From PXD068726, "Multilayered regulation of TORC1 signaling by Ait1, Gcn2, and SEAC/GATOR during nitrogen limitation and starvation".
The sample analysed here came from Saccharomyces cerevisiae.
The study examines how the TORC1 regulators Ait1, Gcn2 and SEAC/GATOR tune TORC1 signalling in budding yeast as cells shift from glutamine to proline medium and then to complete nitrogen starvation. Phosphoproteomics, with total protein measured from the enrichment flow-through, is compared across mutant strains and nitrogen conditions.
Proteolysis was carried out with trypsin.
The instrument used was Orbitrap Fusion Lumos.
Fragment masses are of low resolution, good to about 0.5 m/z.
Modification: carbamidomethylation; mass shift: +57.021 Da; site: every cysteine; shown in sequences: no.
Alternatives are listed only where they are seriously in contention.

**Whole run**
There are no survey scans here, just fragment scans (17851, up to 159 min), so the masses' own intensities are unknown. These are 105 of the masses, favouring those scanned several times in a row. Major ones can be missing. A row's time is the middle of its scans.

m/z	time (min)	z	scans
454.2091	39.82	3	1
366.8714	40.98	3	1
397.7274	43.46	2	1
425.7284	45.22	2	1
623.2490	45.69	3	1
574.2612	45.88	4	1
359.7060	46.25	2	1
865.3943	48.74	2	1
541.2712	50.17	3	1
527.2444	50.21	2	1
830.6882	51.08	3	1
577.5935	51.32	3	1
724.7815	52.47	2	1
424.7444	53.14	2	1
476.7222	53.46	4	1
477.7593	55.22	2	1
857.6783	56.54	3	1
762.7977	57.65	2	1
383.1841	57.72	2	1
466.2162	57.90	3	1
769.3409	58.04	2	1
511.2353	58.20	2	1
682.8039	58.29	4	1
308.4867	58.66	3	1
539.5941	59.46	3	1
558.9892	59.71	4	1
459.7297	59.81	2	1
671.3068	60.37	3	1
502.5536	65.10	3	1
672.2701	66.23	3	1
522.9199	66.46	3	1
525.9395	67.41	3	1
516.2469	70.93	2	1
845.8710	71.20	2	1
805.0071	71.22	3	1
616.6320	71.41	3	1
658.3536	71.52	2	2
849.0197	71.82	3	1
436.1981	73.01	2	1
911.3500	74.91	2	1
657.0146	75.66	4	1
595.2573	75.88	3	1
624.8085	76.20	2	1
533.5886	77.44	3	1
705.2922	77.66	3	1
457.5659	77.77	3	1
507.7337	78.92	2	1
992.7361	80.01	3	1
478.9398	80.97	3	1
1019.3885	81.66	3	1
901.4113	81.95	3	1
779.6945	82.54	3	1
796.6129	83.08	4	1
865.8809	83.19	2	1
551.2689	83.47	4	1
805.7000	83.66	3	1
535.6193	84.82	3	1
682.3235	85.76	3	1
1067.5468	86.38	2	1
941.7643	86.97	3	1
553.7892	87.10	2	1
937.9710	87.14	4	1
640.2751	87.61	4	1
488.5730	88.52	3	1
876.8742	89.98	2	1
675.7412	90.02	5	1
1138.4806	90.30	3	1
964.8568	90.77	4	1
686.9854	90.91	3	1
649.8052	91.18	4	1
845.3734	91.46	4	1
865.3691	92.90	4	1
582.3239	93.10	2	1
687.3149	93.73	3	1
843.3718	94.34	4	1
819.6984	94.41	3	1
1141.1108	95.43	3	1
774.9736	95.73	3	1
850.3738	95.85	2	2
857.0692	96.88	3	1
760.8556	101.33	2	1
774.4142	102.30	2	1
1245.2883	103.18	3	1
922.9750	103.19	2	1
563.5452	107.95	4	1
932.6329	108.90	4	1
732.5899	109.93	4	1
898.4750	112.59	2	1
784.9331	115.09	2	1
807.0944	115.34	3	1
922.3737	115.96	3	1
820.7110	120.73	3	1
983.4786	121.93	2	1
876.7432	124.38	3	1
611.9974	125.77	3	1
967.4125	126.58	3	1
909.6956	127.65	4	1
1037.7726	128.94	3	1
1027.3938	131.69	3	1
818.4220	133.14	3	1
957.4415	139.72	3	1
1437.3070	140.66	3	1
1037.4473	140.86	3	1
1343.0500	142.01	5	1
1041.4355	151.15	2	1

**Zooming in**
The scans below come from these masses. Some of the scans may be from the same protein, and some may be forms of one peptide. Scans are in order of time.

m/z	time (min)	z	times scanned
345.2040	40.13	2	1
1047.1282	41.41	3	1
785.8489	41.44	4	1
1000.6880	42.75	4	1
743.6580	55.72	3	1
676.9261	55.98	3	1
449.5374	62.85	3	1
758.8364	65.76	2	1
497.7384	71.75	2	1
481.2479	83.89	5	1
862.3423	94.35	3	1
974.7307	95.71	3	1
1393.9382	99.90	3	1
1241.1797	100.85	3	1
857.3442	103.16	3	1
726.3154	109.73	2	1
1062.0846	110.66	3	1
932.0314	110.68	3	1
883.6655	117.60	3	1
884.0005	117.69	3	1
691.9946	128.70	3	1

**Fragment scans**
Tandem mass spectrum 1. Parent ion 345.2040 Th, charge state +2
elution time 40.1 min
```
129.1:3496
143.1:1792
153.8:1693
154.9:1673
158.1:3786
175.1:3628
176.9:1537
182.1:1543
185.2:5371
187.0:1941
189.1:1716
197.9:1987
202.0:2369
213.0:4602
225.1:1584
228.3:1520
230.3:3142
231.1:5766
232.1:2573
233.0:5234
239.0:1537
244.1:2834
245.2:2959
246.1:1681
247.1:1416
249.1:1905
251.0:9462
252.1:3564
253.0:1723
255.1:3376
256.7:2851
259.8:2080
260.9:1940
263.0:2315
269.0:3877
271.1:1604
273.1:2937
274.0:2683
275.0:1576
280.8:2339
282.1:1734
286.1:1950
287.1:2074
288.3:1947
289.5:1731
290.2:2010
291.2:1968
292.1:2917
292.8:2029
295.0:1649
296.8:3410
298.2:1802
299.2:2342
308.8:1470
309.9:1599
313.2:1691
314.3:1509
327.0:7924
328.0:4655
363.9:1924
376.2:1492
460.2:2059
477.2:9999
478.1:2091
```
Call: no peptide assigned

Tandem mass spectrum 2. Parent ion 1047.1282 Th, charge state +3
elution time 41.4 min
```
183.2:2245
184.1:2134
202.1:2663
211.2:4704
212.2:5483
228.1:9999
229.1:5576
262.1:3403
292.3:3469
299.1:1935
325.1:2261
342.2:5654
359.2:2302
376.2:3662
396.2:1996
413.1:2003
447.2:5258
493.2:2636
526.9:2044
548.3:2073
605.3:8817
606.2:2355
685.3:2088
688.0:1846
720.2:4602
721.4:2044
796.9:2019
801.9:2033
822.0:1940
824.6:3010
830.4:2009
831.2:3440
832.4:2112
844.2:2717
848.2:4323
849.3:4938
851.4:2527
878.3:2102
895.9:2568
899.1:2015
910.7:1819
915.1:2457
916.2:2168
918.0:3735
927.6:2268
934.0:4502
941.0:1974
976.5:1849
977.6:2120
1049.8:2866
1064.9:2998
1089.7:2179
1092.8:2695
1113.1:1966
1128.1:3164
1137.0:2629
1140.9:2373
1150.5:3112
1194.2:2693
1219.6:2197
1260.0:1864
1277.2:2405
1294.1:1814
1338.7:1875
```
Call: LNNPNSNNSSSNNSNQDTSSSKQDGTANDK
Conf.: 99%
From: Nuclear polyadenylated RNA-binding protein 4 (HRP1, Q99383)
Assignments: y2 262.1 | y3 376.2 | y4 447.2 | y5 548.3 | y6 605.3 | y7 720.2 | y9 976.5 | y11 1150.5 | y13 1338.7 | y20(2+) 1049.8 | y21(2+) 1092.8 | y25(2+) 1294.1 | b2 228.1 | b3 342.2 | y3-NH3 359.2 | y8-H2O 830.4 | y12-H2O 1219.6 | b3-NH3 325.1 | b8-NH3 851.4 | y16(2+) or y8 848.2 | y6 isotope 606.2 | y7 isotope 721.4

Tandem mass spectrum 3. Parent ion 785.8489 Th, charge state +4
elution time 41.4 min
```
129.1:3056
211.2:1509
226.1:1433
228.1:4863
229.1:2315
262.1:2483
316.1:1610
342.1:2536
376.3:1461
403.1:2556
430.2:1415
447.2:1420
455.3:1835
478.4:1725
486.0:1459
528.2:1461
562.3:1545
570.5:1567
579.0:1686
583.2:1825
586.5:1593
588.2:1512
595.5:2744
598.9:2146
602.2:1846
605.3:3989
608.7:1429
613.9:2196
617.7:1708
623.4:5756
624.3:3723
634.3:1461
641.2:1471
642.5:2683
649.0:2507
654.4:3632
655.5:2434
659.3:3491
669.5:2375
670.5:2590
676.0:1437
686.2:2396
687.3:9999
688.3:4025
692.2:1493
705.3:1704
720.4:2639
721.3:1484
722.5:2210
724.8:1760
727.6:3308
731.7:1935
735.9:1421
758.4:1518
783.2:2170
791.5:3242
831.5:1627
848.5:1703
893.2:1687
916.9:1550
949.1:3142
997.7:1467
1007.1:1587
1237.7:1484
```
Call: LNNPNSNNSSSNNSNQDTSSSKQDGTANDK via the M+1 peak
Conf.: 98%
From: Nuclear polyadenylated RNA-binding protein 4 (HRP1, Q99383)
Assignments: y2 262.1 | y3 376.3 | y4 447.2 | y6 605.3 | y7 720.4 | y14(2+) 727.6 | y15(2+) 791.5 | y15(3+) 528.2 | y18(2+) 949.1 | b2 228.1 | b3 342.1 | y1-H2O 129.1 | y4-NH3 430.2 | y6-NH3 588.2 | b6-NH3 623.4 | y8 or y16(2+) 848.5 | y7 isotope 721.3

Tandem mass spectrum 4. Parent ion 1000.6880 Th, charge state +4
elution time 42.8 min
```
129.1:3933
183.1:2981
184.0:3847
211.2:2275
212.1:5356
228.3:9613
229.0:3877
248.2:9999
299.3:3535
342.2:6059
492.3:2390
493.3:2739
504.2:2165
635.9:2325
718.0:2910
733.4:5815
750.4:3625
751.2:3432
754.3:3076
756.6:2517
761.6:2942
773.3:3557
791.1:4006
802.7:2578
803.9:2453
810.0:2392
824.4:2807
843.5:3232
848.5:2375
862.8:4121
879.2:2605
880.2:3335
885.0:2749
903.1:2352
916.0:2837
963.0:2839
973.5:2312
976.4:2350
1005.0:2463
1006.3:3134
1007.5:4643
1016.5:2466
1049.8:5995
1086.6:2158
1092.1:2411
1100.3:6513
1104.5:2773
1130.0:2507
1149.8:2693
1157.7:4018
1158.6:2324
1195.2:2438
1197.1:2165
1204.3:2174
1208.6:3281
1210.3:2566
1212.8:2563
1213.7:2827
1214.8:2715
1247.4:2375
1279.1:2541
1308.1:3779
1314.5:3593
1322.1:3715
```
Call: LNNPNSNNSSSNNSNQDTSSSKQDGTANDKEGSNEDTK
Conf.: 90%
From: Nuclear polyadenylated RNA-binding protein 4 (HRP1, Q99383)
Assignments: y2 248.2 | y4 492.3 | y7 750.4 | y9 1007.5 | y15(2+) 791.1 | y19(2+) 1006.3 | y20(2+) 1049.8 | y21(2+) 1100.3 | y22(2+) 1157.7 | y25(2+) 1322.1 | b2 228.3 | b3 342.2 | b7 754.3 | y1-H2O 129.1 | y10-H2O 1104.5 | b2-NH3 211.2 | y14(2+) or y7-NH3 733.4

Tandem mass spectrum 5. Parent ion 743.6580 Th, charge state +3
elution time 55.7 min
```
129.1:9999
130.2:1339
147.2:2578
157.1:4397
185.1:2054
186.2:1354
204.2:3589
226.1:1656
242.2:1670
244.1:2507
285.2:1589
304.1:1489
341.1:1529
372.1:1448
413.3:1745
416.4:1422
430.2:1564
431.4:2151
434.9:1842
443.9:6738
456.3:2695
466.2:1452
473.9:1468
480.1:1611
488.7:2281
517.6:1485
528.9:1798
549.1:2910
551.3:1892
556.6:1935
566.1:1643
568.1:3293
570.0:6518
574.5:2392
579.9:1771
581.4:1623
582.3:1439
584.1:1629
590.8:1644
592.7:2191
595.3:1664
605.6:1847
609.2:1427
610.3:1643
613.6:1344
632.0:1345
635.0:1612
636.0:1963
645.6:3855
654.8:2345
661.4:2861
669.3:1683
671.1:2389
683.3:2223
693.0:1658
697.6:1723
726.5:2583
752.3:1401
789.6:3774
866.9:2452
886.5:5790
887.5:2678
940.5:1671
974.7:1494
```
Call: ALKQDS[Phospho]NDTSDSPQDDQVGK via the M+1 peak
Conf.: 30%
Close rivals: ALKQDSNDTSDS[Phospho]PQDDQVGK via the M+1 peak (prob. 30%); ALKQDSNDT[Phospho]SDSPQDDQVGK via the M+1 peak (prob. 15%); ALKQDSNDTS[Phospho]DSPQDDQVGK via the M+1 peak (prob. 15%)
From: Scramblase ANY1 (ANY1, Q03687)
Assignments, assuming the first: y1 147.2 | y2 204.2 | y4 431.4 | y6 661.4 | y7 789.6 | y8 886.5 | y8(2+) 443.9 | b2 185.1 | y1-H2O 129.1 | a2 or b3(2+) 157.1 | a3 or y3-H2O 285.2 | y4-H2O or a4 413.3 | y8 isotope 887.5

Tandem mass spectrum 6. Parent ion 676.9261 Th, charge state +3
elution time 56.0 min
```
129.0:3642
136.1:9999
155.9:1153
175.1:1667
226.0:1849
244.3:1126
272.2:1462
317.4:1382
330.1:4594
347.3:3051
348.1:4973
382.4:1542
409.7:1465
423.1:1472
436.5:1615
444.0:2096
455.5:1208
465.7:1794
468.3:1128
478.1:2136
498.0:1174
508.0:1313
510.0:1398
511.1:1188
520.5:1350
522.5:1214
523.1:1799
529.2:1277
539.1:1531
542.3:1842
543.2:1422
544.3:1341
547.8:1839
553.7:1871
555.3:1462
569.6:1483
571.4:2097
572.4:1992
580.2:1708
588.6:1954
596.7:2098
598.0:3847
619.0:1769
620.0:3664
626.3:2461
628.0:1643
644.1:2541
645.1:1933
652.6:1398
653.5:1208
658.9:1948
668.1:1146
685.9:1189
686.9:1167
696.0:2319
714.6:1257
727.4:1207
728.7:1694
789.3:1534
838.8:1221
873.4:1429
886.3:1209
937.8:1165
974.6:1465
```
Call: SS[Phospho]SS[Phospho]NTLNNNSHSYSNR
Conf.: 20%
Close rivals: S[Phospho]SSS[Phospho]NTLNNNSHSYSNR (prob. 10%); SS[Phospho]SSNTLNNNS[Phospho]HSYSNR (prob. 10%); SSS[Phospho]S[Phospho]NTLNNNSHSYSNR (prob. 5%)
From: Arrestin-related trafficking adapter 5 (ART5, P53244), if the peptide is right
Assignments, assuming the first: y1 175.1 | y4 539.1 | y5 626.3 | y6(2+) 382.4 | y10(2+) 596.7 | y2-NH3 272.2 | immonium Y 136.1

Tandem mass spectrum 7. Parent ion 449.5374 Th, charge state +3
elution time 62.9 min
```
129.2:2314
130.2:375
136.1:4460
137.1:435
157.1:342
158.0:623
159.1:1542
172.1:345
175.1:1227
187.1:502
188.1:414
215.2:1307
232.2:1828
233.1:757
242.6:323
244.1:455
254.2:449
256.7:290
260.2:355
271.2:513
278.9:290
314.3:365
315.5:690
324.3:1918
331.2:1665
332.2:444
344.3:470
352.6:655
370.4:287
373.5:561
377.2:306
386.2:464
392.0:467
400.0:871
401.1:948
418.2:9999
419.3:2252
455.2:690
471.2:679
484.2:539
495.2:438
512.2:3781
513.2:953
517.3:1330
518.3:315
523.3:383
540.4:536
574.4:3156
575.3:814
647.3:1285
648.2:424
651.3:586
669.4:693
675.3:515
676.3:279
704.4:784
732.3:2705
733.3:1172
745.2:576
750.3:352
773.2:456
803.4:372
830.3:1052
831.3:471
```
Call: NRDS[Phospho]GYGVSVGR
Conf.: 98%
From: Aspartate-semialdehyde dehydrogenase (HOM2, P13663)
Assignments: y1 175.1 | y2 232.2 | y3 331.2 | y4 418.2 | y5 517.3 | y6 574.4 | b2 271.2 | b3 386.2 | b6 773.2 | b7 830.3 | y2-NH3 215.2 | b2-NH3 254.2 | b4-H3PO4 455.2 | b5-H3PO4 512.2 | b5-H3PO4(2+) 256.7 | b6-H3PO4 675.3 | b7-H3PO4 732.3 | immonium Y 136.1 | y4 isotope 419.3 | b5-H3PO4 isotope 513.2 | y5 isotope 518.3 | y6 isotope 575.3 | b6-H3PO4 isotope 676.3 | b7-H3PO4 isotope 733.3

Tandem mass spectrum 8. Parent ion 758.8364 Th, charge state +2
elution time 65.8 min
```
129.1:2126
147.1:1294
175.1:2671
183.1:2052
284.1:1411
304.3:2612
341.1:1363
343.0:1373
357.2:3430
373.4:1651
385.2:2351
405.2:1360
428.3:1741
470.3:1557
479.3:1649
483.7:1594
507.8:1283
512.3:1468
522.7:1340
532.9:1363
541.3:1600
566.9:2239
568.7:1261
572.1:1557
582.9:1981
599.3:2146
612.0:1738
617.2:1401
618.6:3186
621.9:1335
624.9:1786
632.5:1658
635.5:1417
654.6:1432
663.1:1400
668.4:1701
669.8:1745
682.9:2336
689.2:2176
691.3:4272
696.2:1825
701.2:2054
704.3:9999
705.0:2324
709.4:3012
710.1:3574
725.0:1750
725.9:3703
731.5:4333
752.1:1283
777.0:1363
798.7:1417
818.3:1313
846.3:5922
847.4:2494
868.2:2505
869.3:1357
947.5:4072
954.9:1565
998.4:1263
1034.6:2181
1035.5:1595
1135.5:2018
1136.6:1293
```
Call: S[Phospho]ITTSTSPEQTER
Conf.: 85%
Close rivals: SIT[Phospho]TSTSPEQTER (prob. 10%)
From: DNA replication licensing factor MCM6 (MCM6, P53091)
Assignments, assuming the first: y1 175.1 | y2 304.3 | y3 405.2 | y7 846.3 | y8 947.5 | y9 1034.6 | y10 1135.5 | y11(2+) 618.6 | b2-H3PO4 183.1 | b3-H3PO4 284.1 | b4-H3PO4 385.2 | p-H3PO4(2+) 710.1 | y7 isotope 847.4 | y9 isotope 1035.5 | y10 isotope 1136.6

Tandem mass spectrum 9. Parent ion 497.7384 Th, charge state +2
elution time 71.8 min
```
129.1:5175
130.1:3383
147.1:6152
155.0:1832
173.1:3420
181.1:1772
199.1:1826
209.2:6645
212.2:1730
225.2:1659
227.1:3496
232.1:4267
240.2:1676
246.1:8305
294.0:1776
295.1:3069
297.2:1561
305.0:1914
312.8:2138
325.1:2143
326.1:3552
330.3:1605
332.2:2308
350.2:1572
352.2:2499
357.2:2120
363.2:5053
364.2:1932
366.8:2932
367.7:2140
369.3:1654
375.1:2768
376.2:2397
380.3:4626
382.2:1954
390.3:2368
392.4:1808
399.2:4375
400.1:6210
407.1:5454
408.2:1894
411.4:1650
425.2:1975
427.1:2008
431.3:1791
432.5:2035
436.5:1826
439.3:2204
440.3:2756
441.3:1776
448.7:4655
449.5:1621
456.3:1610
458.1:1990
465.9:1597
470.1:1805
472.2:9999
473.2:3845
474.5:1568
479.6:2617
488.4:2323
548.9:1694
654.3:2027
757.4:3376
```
Call: QNS[Phospho]IPEVK
Conf.: 98%
From: Bud site selection protein 7 (BUD7, Q08754) (or a close relative)
Assignments: y1 147.1 | y2 246.1 | y3 375.1 | y4 472.2 | y1-H2O 129.1 | y3-H2O 357.2 | y6-H3PO4 654.3 | b2-H2O 225.2 | b4-H3PO4 425.2 | a3 382.2 | p-H3PO4(2+) 448.7 | y4 isotope 473.2

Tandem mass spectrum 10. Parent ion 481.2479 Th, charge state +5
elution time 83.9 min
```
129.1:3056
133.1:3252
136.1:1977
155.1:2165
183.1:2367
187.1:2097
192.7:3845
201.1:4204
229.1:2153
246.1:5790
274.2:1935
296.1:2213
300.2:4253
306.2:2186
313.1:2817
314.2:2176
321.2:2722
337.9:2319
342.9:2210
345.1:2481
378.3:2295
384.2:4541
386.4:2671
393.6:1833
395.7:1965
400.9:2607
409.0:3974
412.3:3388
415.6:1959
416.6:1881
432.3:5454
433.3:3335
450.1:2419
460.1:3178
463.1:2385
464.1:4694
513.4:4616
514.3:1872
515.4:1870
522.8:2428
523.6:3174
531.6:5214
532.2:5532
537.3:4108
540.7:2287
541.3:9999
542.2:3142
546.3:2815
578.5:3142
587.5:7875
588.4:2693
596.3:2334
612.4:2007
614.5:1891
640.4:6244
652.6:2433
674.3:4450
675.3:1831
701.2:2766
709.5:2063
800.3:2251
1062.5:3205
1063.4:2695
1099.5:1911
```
Call: GRVVEVCLADLQGSEDHSFRK
Conf.: 99%
From: Small ribosomal subunit protein eS1B (RPS1B, P23248) (or a close relative)
Assignments: y4 537.3 | y5 674.3 | y5(2+) 337.9 | y9 1062.5 | y11(2+) 652.6 | b3 313.1 | b4 412.3 | b5 541.3 | b6 640.4 | b7 800.3 | b7(2+) 400.9 | b10 1099.5 | y1-H2O 129.1 | y3-H2O 432.3 | b3-NH3 296.1 | b5 isotope 542.2 | y5 isotope 675.3 | y9 isotope 1063.4

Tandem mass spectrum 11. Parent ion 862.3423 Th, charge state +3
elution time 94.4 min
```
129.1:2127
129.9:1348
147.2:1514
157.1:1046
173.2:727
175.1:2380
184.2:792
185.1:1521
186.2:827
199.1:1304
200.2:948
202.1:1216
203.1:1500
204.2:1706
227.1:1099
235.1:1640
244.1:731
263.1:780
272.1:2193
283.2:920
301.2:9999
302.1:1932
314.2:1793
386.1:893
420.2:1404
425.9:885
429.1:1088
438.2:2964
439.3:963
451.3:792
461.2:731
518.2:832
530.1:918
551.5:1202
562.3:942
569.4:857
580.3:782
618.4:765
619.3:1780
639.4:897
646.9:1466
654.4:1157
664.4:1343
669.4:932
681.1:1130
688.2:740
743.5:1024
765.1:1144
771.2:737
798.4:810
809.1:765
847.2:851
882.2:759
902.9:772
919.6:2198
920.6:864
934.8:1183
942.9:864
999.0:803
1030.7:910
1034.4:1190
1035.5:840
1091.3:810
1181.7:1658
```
Call: DSSNSEDS[Phospho]EDEEM[Oxidation]DGPTLLHPGK
Conf.: 80%
Close rivals: DSSNS[Phospho]EDSEDEEM[Oxidation]DGPTLLHPGK (prob. 10%)
From: IML2-like protein YKR018C (YKR018C, P36114) (or a close relative)
Assignments, assuming the first: y1 147.2 | y2 204.2 | y3 301.2 | y4 438.2 | y5 551.5 | y6 664.4 | y9 919.6 | y10 1034.4 | y11 1181.7 | b2 203.1 | y1-H2O 129.1 | y3-H2O 283.2 | y4-H2O 420.2 | y18-H3PO4(2+) 999.0 | b2-H2O 185.1 | b3-H2O 272.1 | b4-H2O 386.1 | a2 175.1 | y4 isotope 439.3 | y9 isotope 920.6 | y10 isotope 1035.5

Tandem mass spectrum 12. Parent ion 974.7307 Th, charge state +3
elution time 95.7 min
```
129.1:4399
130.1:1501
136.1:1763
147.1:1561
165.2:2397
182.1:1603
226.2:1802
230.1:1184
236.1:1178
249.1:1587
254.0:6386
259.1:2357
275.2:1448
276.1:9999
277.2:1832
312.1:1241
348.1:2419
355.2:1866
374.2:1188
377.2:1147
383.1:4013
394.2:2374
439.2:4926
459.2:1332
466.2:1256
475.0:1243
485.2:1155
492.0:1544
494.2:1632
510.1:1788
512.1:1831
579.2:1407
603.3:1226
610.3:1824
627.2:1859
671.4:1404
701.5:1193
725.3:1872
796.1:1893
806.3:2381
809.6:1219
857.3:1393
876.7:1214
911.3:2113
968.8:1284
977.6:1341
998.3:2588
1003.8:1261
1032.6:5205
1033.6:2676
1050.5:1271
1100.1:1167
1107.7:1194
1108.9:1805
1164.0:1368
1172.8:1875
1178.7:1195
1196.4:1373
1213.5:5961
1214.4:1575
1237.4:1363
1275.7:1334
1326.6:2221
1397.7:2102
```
Call: S[Phospho]S[Phospho]DEEDFNDIYGDDKPTTTEEVKK
Conf.: 90%
From: Nuclear polyadenylated RNA-binding protein 4 (HRP1, Q99383)
Assignments: y1 147.1 | y2 275.2 | y3 374.2 | y9 1032.6 | y11 1275.7 | y14(2+) 806.3 | y18(2+) 1050.5 | y20(2+) 1172.8 | y21(2+) 1237.4 | b4 579.2 | y1-H2O 129.1 | y4-H2O 485.2 | b5-H3PO4 610.3 | p-H2O(3+) 968.8 | immonium Y 136.1 | y9 isotope 1033.6

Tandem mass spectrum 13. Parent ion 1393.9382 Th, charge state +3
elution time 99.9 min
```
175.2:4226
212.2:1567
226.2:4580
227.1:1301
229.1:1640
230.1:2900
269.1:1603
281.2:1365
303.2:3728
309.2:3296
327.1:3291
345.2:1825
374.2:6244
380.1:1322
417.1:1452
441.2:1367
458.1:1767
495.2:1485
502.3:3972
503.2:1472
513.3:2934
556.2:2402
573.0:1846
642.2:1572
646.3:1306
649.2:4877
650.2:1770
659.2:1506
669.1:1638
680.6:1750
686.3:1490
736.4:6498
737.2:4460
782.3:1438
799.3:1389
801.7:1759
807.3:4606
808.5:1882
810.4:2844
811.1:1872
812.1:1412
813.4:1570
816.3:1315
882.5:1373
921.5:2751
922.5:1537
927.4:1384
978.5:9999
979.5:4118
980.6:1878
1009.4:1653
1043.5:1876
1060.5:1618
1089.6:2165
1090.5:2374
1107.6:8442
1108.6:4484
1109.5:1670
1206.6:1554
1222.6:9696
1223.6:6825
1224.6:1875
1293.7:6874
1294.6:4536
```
Call: DTSNNNNSNVNDEDNDLLTQDNNPQTADEGNASFQAQR
Conf.: 90%
From: DNA-binding protein RAP1 (RAP1, P11938)
Assignments: y1 175.2 | y2 303.2 | y3 374.2 | y4 502.3 | y5 649.2 | y6 736.4 | y7 807.3 | y8 921.5 | y9 978.5 | y10 1107.6 | y11 1222.6 | y12 1293.7 | y15(2+) 810.4 | b6 646.3 | b10 1060.5 | y10-H2O 1089.6 | y10-NH3 1090.5 | b10-NH3 1043.5 | y4 isotope 503.2 | y5 isotope 650.2 | y7 isotope 808.5 | y8 isotope 922.5 | y9 isotope 979.5 | y10 isotope 1108.6 | y11 isotope 1223.6 | y12 isotope 1294.6

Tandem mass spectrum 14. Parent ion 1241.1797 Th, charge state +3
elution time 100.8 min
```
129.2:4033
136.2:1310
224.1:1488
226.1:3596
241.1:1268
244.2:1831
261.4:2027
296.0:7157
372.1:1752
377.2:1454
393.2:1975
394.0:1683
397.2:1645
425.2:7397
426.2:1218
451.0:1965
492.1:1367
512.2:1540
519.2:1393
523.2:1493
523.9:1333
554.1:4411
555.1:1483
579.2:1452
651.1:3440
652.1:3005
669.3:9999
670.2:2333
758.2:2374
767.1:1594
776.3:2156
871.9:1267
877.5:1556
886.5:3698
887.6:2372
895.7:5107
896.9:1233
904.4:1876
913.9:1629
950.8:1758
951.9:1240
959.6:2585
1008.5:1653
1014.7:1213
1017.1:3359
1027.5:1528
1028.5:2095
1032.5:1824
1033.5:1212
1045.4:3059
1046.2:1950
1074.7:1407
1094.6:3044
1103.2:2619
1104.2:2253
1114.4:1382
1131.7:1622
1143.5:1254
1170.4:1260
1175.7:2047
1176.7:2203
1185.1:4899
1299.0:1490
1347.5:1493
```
Call: [Acetyl]-S[Phospho]S[Phospho]DEEDFNDIYGDDKPTTTEEVKKEEEQNK
Conf.: 99%
From: Nuclear polyadenylated RNA-binding protein 4 (HRP1, Q99383)
Assignments: y2 261.4 | y6 776.3 | y7 904.4 | y8 1032.5 | y9 1131.7 | y15(2+) 895.7 | y16(2+) 959.6 | y18(2+) 1074.7 | y19(2+) 1103.2 | y22(2+) 1299.0 | b2 377.2 | b3 492.1 | y1-H2O 129.2 | y2-NH3 244.2 | y6-H2O 758.2 | y20-H2O(2+) 1175.7 | b4-H3PO4 523.2 | b6-H3PO4 767.1 | y15-H2O(2+) or y7-H2O 886.5 | y17(2+) or b17-H3PO4(2+) 1017.1 | immonium Y 136.2 | y8 isotope 1033.5

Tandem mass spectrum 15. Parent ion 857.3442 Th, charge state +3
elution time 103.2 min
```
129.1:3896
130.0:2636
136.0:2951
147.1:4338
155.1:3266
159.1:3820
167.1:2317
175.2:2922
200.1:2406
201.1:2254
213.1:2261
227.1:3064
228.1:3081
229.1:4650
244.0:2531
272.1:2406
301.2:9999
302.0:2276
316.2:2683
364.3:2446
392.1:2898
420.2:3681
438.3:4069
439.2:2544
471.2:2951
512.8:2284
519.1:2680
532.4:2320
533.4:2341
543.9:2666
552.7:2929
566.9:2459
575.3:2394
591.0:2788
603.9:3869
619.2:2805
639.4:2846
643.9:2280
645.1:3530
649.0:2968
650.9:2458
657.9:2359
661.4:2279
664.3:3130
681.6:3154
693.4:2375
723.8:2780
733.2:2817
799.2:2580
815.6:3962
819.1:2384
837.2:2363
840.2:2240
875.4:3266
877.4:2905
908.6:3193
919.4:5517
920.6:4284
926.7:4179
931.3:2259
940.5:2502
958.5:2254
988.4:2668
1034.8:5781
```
Call: DSSNSEDS[Phospho]EDEEMDGPTLLHPGK via the M+1 peak
Conf.: 25%
Close rivals: DS[Phospho]SNSEDSEDEEMDGPTLLHPGK via the M+1 peak (prob. 20%); DSSNS[Phospho]EDSEDEEMDGPTLLHPGK via the M+1 peak (prob. 20%); DSS[Phospho]NSEDSEDEEMDGPTLLHPGK via the M+1 peak (prob. 20%)
From: IML2-like protein YKR018C (YKR018C, P36114) (or a close relative)
Assignments, assuming the first: y1 147.1 | y3 301.2 | y4 438.3 | y6 664.3 | y9 919.4 | y10 1034.8 | y17(3+) 650.9 | y1-H2O 129.1 | y4-H2O 420.2 | y5-H2O 533.4 | y17-H3PO4(2+) 926.7 | b3-H2O 272.1 | a2 175.2

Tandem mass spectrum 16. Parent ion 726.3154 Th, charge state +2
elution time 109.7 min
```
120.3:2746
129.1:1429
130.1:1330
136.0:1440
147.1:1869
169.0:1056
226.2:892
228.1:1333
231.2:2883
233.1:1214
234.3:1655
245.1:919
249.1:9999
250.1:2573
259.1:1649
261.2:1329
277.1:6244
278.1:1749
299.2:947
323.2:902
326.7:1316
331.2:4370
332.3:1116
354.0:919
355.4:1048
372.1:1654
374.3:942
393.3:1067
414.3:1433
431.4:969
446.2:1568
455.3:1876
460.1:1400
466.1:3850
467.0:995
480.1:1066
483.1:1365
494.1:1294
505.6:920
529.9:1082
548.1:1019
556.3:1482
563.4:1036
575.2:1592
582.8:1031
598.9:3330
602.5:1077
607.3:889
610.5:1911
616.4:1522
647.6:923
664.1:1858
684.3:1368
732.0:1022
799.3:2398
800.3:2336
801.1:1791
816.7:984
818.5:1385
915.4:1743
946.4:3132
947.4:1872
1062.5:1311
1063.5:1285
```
Call: EFIFDSNST[Phospho]PSK
Conf.: 85%
Close rivals: EFIFDSNS[Phospho]TPSK (prob. 5%); EFIFDS[Phospho]NSTPSK (prob. 5%)
From: Uncharacterized protein YBR138C (YBR138C, P38277)
Assignments, assuming the first: y1 147.1 | y2 234.3 | y3 331.2 | y8 915.4 | y9 1062.5 | b2 277.1 | y1-H2O 129.1 | y4-H3PO4 414.3 | b2-H2O 259.1 | b3-H2O 372.1 | a2 249.1

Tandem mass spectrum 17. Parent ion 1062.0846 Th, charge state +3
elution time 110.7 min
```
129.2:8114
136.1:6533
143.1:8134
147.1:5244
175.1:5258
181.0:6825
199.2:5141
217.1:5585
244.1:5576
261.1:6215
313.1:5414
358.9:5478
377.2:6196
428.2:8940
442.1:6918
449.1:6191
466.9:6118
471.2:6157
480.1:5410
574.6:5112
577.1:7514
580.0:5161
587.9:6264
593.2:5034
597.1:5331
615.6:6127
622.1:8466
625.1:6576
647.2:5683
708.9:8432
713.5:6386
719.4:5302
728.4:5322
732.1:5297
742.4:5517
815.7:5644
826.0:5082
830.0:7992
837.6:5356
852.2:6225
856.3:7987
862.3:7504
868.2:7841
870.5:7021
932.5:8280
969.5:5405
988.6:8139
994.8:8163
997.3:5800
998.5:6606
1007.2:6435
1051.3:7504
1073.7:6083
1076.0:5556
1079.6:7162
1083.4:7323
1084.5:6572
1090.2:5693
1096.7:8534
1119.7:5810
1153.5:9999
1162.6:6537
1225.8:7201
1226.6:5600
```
Call: no reliable match

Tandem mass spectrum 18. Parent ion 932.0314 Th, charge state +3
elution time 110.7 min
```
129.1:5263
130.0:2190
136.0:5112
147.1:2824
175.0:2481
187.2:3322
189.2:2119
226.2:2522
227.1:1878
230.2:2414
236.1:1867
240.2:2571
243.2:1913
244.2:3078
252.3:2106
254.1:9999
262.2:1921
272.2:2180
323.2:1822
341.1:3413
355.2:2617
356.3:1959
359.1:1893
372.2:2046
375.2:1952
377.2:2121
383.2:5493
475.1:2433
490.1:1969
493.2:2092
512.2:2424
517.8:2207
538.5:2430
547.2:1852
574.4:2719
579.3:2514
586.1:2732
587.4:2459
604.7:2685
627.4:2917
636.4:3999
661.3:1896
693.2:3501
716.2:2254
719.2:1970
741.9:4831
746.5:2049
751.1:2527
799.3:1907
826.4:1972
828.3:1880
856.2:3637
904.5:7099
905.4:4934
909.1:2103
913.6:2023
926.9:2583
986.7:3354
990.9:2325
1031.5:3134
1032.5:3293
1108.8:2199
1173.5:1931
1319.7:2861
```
Against scan 12, this peptide measures about 128.10 Da lighter. Shared peaks include scan 12's y1. Moved by the same mass, divided by the ion's charge: scan 12's y9 to 904.5 (y8 here), y14(2+) to 741.9 (y13(2+) here), y18(2+) to 986.7 (y17(2+) here), y20(2+) to 1108.8 (y19(2+) here), y21(2+) to 1173.5 (y20(2+) here).
Call: S[Phospho]S[Phospho]DEEDFNDIYGDDKPTTTEEVK
Conf.: 95%
From: Nuclear polyadenylated RNA-binding protein 4 (HRP1, Q99383)
Assignments: y1 147.1 | y3 375.2 | y8 904.5 | y9 1032.5 | y10(2+) 574.4 | y12 1319.7 | y13(2+) 741.9 | y15(2+) 856.2 | y17(2+) 986.7 | y19(2+) 1108.8 | y20(2+) 1173.5 | y1-H2O 129.1 | immonium Y 136.0 | y8 isotope 905.4

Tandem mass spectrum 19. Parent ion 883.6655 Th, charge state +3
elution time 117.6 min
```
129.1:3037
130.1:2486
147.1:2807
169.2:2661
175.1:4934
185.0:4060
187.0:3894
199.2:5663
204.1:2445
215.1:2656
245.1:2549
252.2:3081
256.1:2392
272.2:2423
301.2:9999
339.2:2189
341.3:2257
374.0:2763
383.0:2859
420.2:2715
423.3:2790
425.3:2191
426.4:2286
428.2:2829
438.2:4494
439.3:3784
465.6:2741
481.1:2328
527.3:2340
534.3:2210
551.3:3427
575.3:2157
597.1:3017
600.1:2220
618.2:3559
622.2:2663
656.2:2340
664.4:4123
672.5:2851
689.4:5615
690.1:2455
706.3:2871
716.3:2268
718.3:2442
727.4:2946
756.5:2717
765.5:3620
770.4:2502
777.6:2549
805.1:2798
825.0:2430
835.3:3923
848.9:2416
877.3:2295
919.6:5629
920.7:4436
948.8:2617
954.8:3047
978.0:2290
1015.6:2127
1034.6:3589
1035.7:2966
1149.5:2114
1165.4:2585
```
Call: DS[Phospho]SNSEDS[Phospho]EDEEMDGPTLLHPGK
Conf.: 30%
Close rivals: DS[Phospho]SNS[Phospho]EDSEDEEMDGPTLLHPGK (prob. 30%); DSSNS[Phospho]EDS[Phospho]EDEEMDGPTLLHPGK (prob. 10%); DSS[Phospho]NSEDS[Phospho]EDEEMDGPTLLHPGK (prob. 10%)
From: IML2-like protein YKR018C (YKR018C, P36114) (or a close relative)
Assignments, assuming the first: y1 147.1 | y2 204.1 | y3 301.2 | y4 438.2 | y5 551.3 | y6 664.4 | y7 765.5 | y9 919.6 | y10 1034.6 | y1-H2O 129.1 | y5-NH3 534.3 | b2-H3PO4 185.0 | b3-H3PO4 272.2 | y10 isotope 1035.7

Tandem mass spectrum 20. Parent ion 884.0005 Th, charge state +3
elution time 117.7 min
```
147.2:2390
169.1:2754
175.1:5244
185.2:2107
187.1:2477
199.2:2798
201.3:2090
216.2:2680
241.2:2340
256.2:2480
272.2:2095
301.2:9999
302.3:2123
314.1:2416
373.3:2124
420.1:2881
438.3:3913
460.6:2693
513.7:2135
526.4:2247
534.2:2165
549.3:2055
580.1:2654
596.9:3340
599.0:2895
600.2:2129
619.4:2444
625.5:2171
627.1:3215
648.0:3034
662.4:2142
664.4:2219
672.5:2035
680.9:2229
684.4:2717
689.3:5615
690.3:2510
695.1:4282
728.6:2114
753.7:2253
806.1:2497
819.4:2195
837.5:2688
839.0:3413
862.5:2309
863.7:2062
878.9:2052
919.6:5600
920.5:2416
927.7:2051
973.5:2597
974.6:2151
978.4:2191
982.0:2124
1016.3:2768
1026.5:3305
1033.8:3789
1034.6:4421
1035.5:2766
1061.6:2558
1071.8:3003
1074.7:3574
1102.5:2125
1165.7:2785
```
Call: DSSNS[Phospho]EDS[Phospho]EDEEMDGPTLLHPGK via the M+1 peak
Conf.: 40%
Close rivals: DS[Phospho]SNSEDS[Phospho]EDEEMDGPTLLHPGK via the M+1 peak (prob. 15%); DS[Phospho]SNS[Phospho]EDSEDEEMDGPTLLHPGK via the M+1 peak (prob. 10%); DSS[Phospho]NSEDS[Phospho]EDEEMDGPTLLHPGK via the M+1 peak (prob. 10%)
From: IML2-like protein YKR018C (YKR018C, P36114) (or a close relative), if the peptide is right
Assignments, assuming the first: y1 147.2 | y3 301.2 | y4 438.3 | y6 664.4 | y8 862.5 | y9 919.6 | y10 1034.6 | y12(2+) 648.0 | y2-NH3 187.1 | y19-H3PO4(2+) 1074.7 | b3-H2O 272.2 | a2 175.1 | y9 isotope 920.5 | y10 isotope 1035.5

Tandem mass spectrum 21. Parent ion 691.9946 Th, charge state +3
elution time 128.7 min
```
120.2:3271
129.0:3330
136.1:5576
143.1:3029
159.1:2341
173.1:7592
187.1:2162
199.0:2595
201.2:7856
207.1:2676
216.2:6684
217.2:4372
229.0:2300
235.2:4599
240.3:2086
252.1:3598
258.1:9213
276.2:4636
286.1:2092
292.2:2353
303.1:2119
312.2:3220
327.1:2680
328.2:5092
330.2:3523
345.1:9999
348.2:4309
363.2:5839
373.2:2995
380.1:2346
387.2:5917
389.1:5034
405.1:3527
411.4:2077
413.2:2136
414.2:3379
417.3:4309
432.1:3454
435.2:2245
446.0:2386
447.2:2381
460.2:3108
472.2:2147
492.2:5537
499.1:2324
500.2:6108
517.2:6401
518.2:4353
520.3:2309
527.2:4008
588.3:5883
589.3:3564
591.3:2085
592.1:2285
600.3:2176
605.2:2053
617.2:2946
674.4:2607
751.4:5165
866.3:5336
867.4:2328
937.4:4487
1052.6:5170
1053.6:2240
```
Call: ECDIVFSGLDADYAGAIEK via the M+1 peak
Conf.: 99%
From: Aspartate-semialdehyde dehydrogenase (HOM2, P13663)
Assignments: y2 276.2 | y3 389.1 | y4 460.2 | y5 517.2 | y6 588.3 | y7 751.4 | y8 866.3 | y9 937.4 | y10 1052.6 | y10(2+) 527.2 | b3 405.1 | b5 617.2 | y1-H2O 129.0 | immonium F 120.2 | immonium Y 136.1 | y8 isotope 867.4 | y10 isotope 1053.6

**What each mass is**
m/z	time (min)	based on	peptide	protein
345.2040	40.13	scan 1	unknown	-
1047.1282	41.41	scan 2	LNNPNSNNSSSNNSNQDTSSSKQDGTANDK	HRP1
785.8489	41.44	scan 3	LNNPNSNNSSSNNSNQDTSSSKQDGTANDK via the M+1 peak	HRP1
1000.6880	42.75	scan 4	LNNPNSNNSSSNNSNQDTSSSKQDGTANDKEGSNEDTK	HRP1
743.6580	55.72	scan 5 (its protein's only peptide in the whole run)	ALKQDS[Phospho]NDTSDSPQDDQVGK via the M+1 peak (site uncertain)	ANY1 (rests on one peptide)
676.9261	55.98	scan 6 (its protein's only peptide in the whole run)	SS[Phospho]SS[Phospho]NTLNNNSHSYSNR (only a guess)	ART5, if the peptide is right (rests on one peptide)
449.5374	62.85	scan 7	NRDS[Phospho]GYGVSVGR	HOM2
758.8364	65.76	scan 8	S[Phospho]ITTSTSPEQTER (site uncertain)	MCM6
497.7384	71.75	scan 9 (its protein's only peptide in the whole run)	QNS[Phospho]IPEVK	BUD7 (or a close relative) (rests on one peptide)
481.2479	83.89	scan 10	GRVVEVCLADLQGSEDHSFRK	RPS1B (or a close relative)
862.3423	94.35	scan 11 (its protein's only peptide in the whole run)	DSSNSEDS[Phospho]EDEEM[Oxidation]DGPTLLHPGK (site uncertain)	YKR018C (or a close relative) (rests on one peptide)
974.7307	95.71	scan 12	S[Phospho]S[Phospho]DEEDFNDIYGDDKPTTTEEVKK	HRP1
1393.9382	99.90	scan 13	DTSNNNNSNVNDEDNDLLTQDNNPQTADEGNASFQAQR	RAP1
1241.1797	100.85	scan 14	[Acetyl]-S[Phospho]S[Phospho]DEEDFNDIYGDDKPTTTEEVKKEEEQNK	HRP1
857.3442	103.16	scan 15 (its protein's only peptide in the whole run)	DSSNSEDS[Phospho]EDEEMDGPTLLHPGK via the M+1 peak (site uncertain)	YKR018C (or a close relative) (rests on one peptide)
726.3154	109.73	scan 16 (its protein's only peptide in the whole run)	EFIFDSNST[Phospho]PSK (site uncertain)	YBR138C (rests on one peptide)
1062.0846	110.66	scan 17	unknown	-
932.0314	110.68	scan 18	S[Phospho]S[Phospho]DEEDFNDIYGDDKPTTTEEVK	HRP1
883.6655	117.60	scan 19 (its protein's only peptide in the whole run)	DS[Phospho]SNSEDS[Phospho]EDEEMDGPTLLHPGK (site uncertain)	YKR018C (or a close relative) (rests on one peptide)
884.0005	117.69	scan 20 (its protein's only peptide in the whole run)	DSSNS[Phospho]EDS[Phospho]EDEEMDGPTLLHPGK via the M+1 peak (only a guess)	YKR018C (or a close relative), if the peptide is right (rests on one peptide)
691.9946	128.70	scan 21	ECDIVFSGLDADYAGAIEK via the M+1 peak	HOM2

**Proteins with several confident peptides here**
- Scans 2, 3, 4, 12, 14 and 18: 5 peptides of Nuclear polyadenylated RNA-binding protein 4 (HRP1, Q99383). These scans cover residues 2-31 and 55-92 of its 534 residues.
- Scans 7 and 21: 2 peptides of Aspartate-semialdehyde dehydrogenase (HOM2, P13663). These scans cover residues 77-95 and 315-326 of its 365 residues.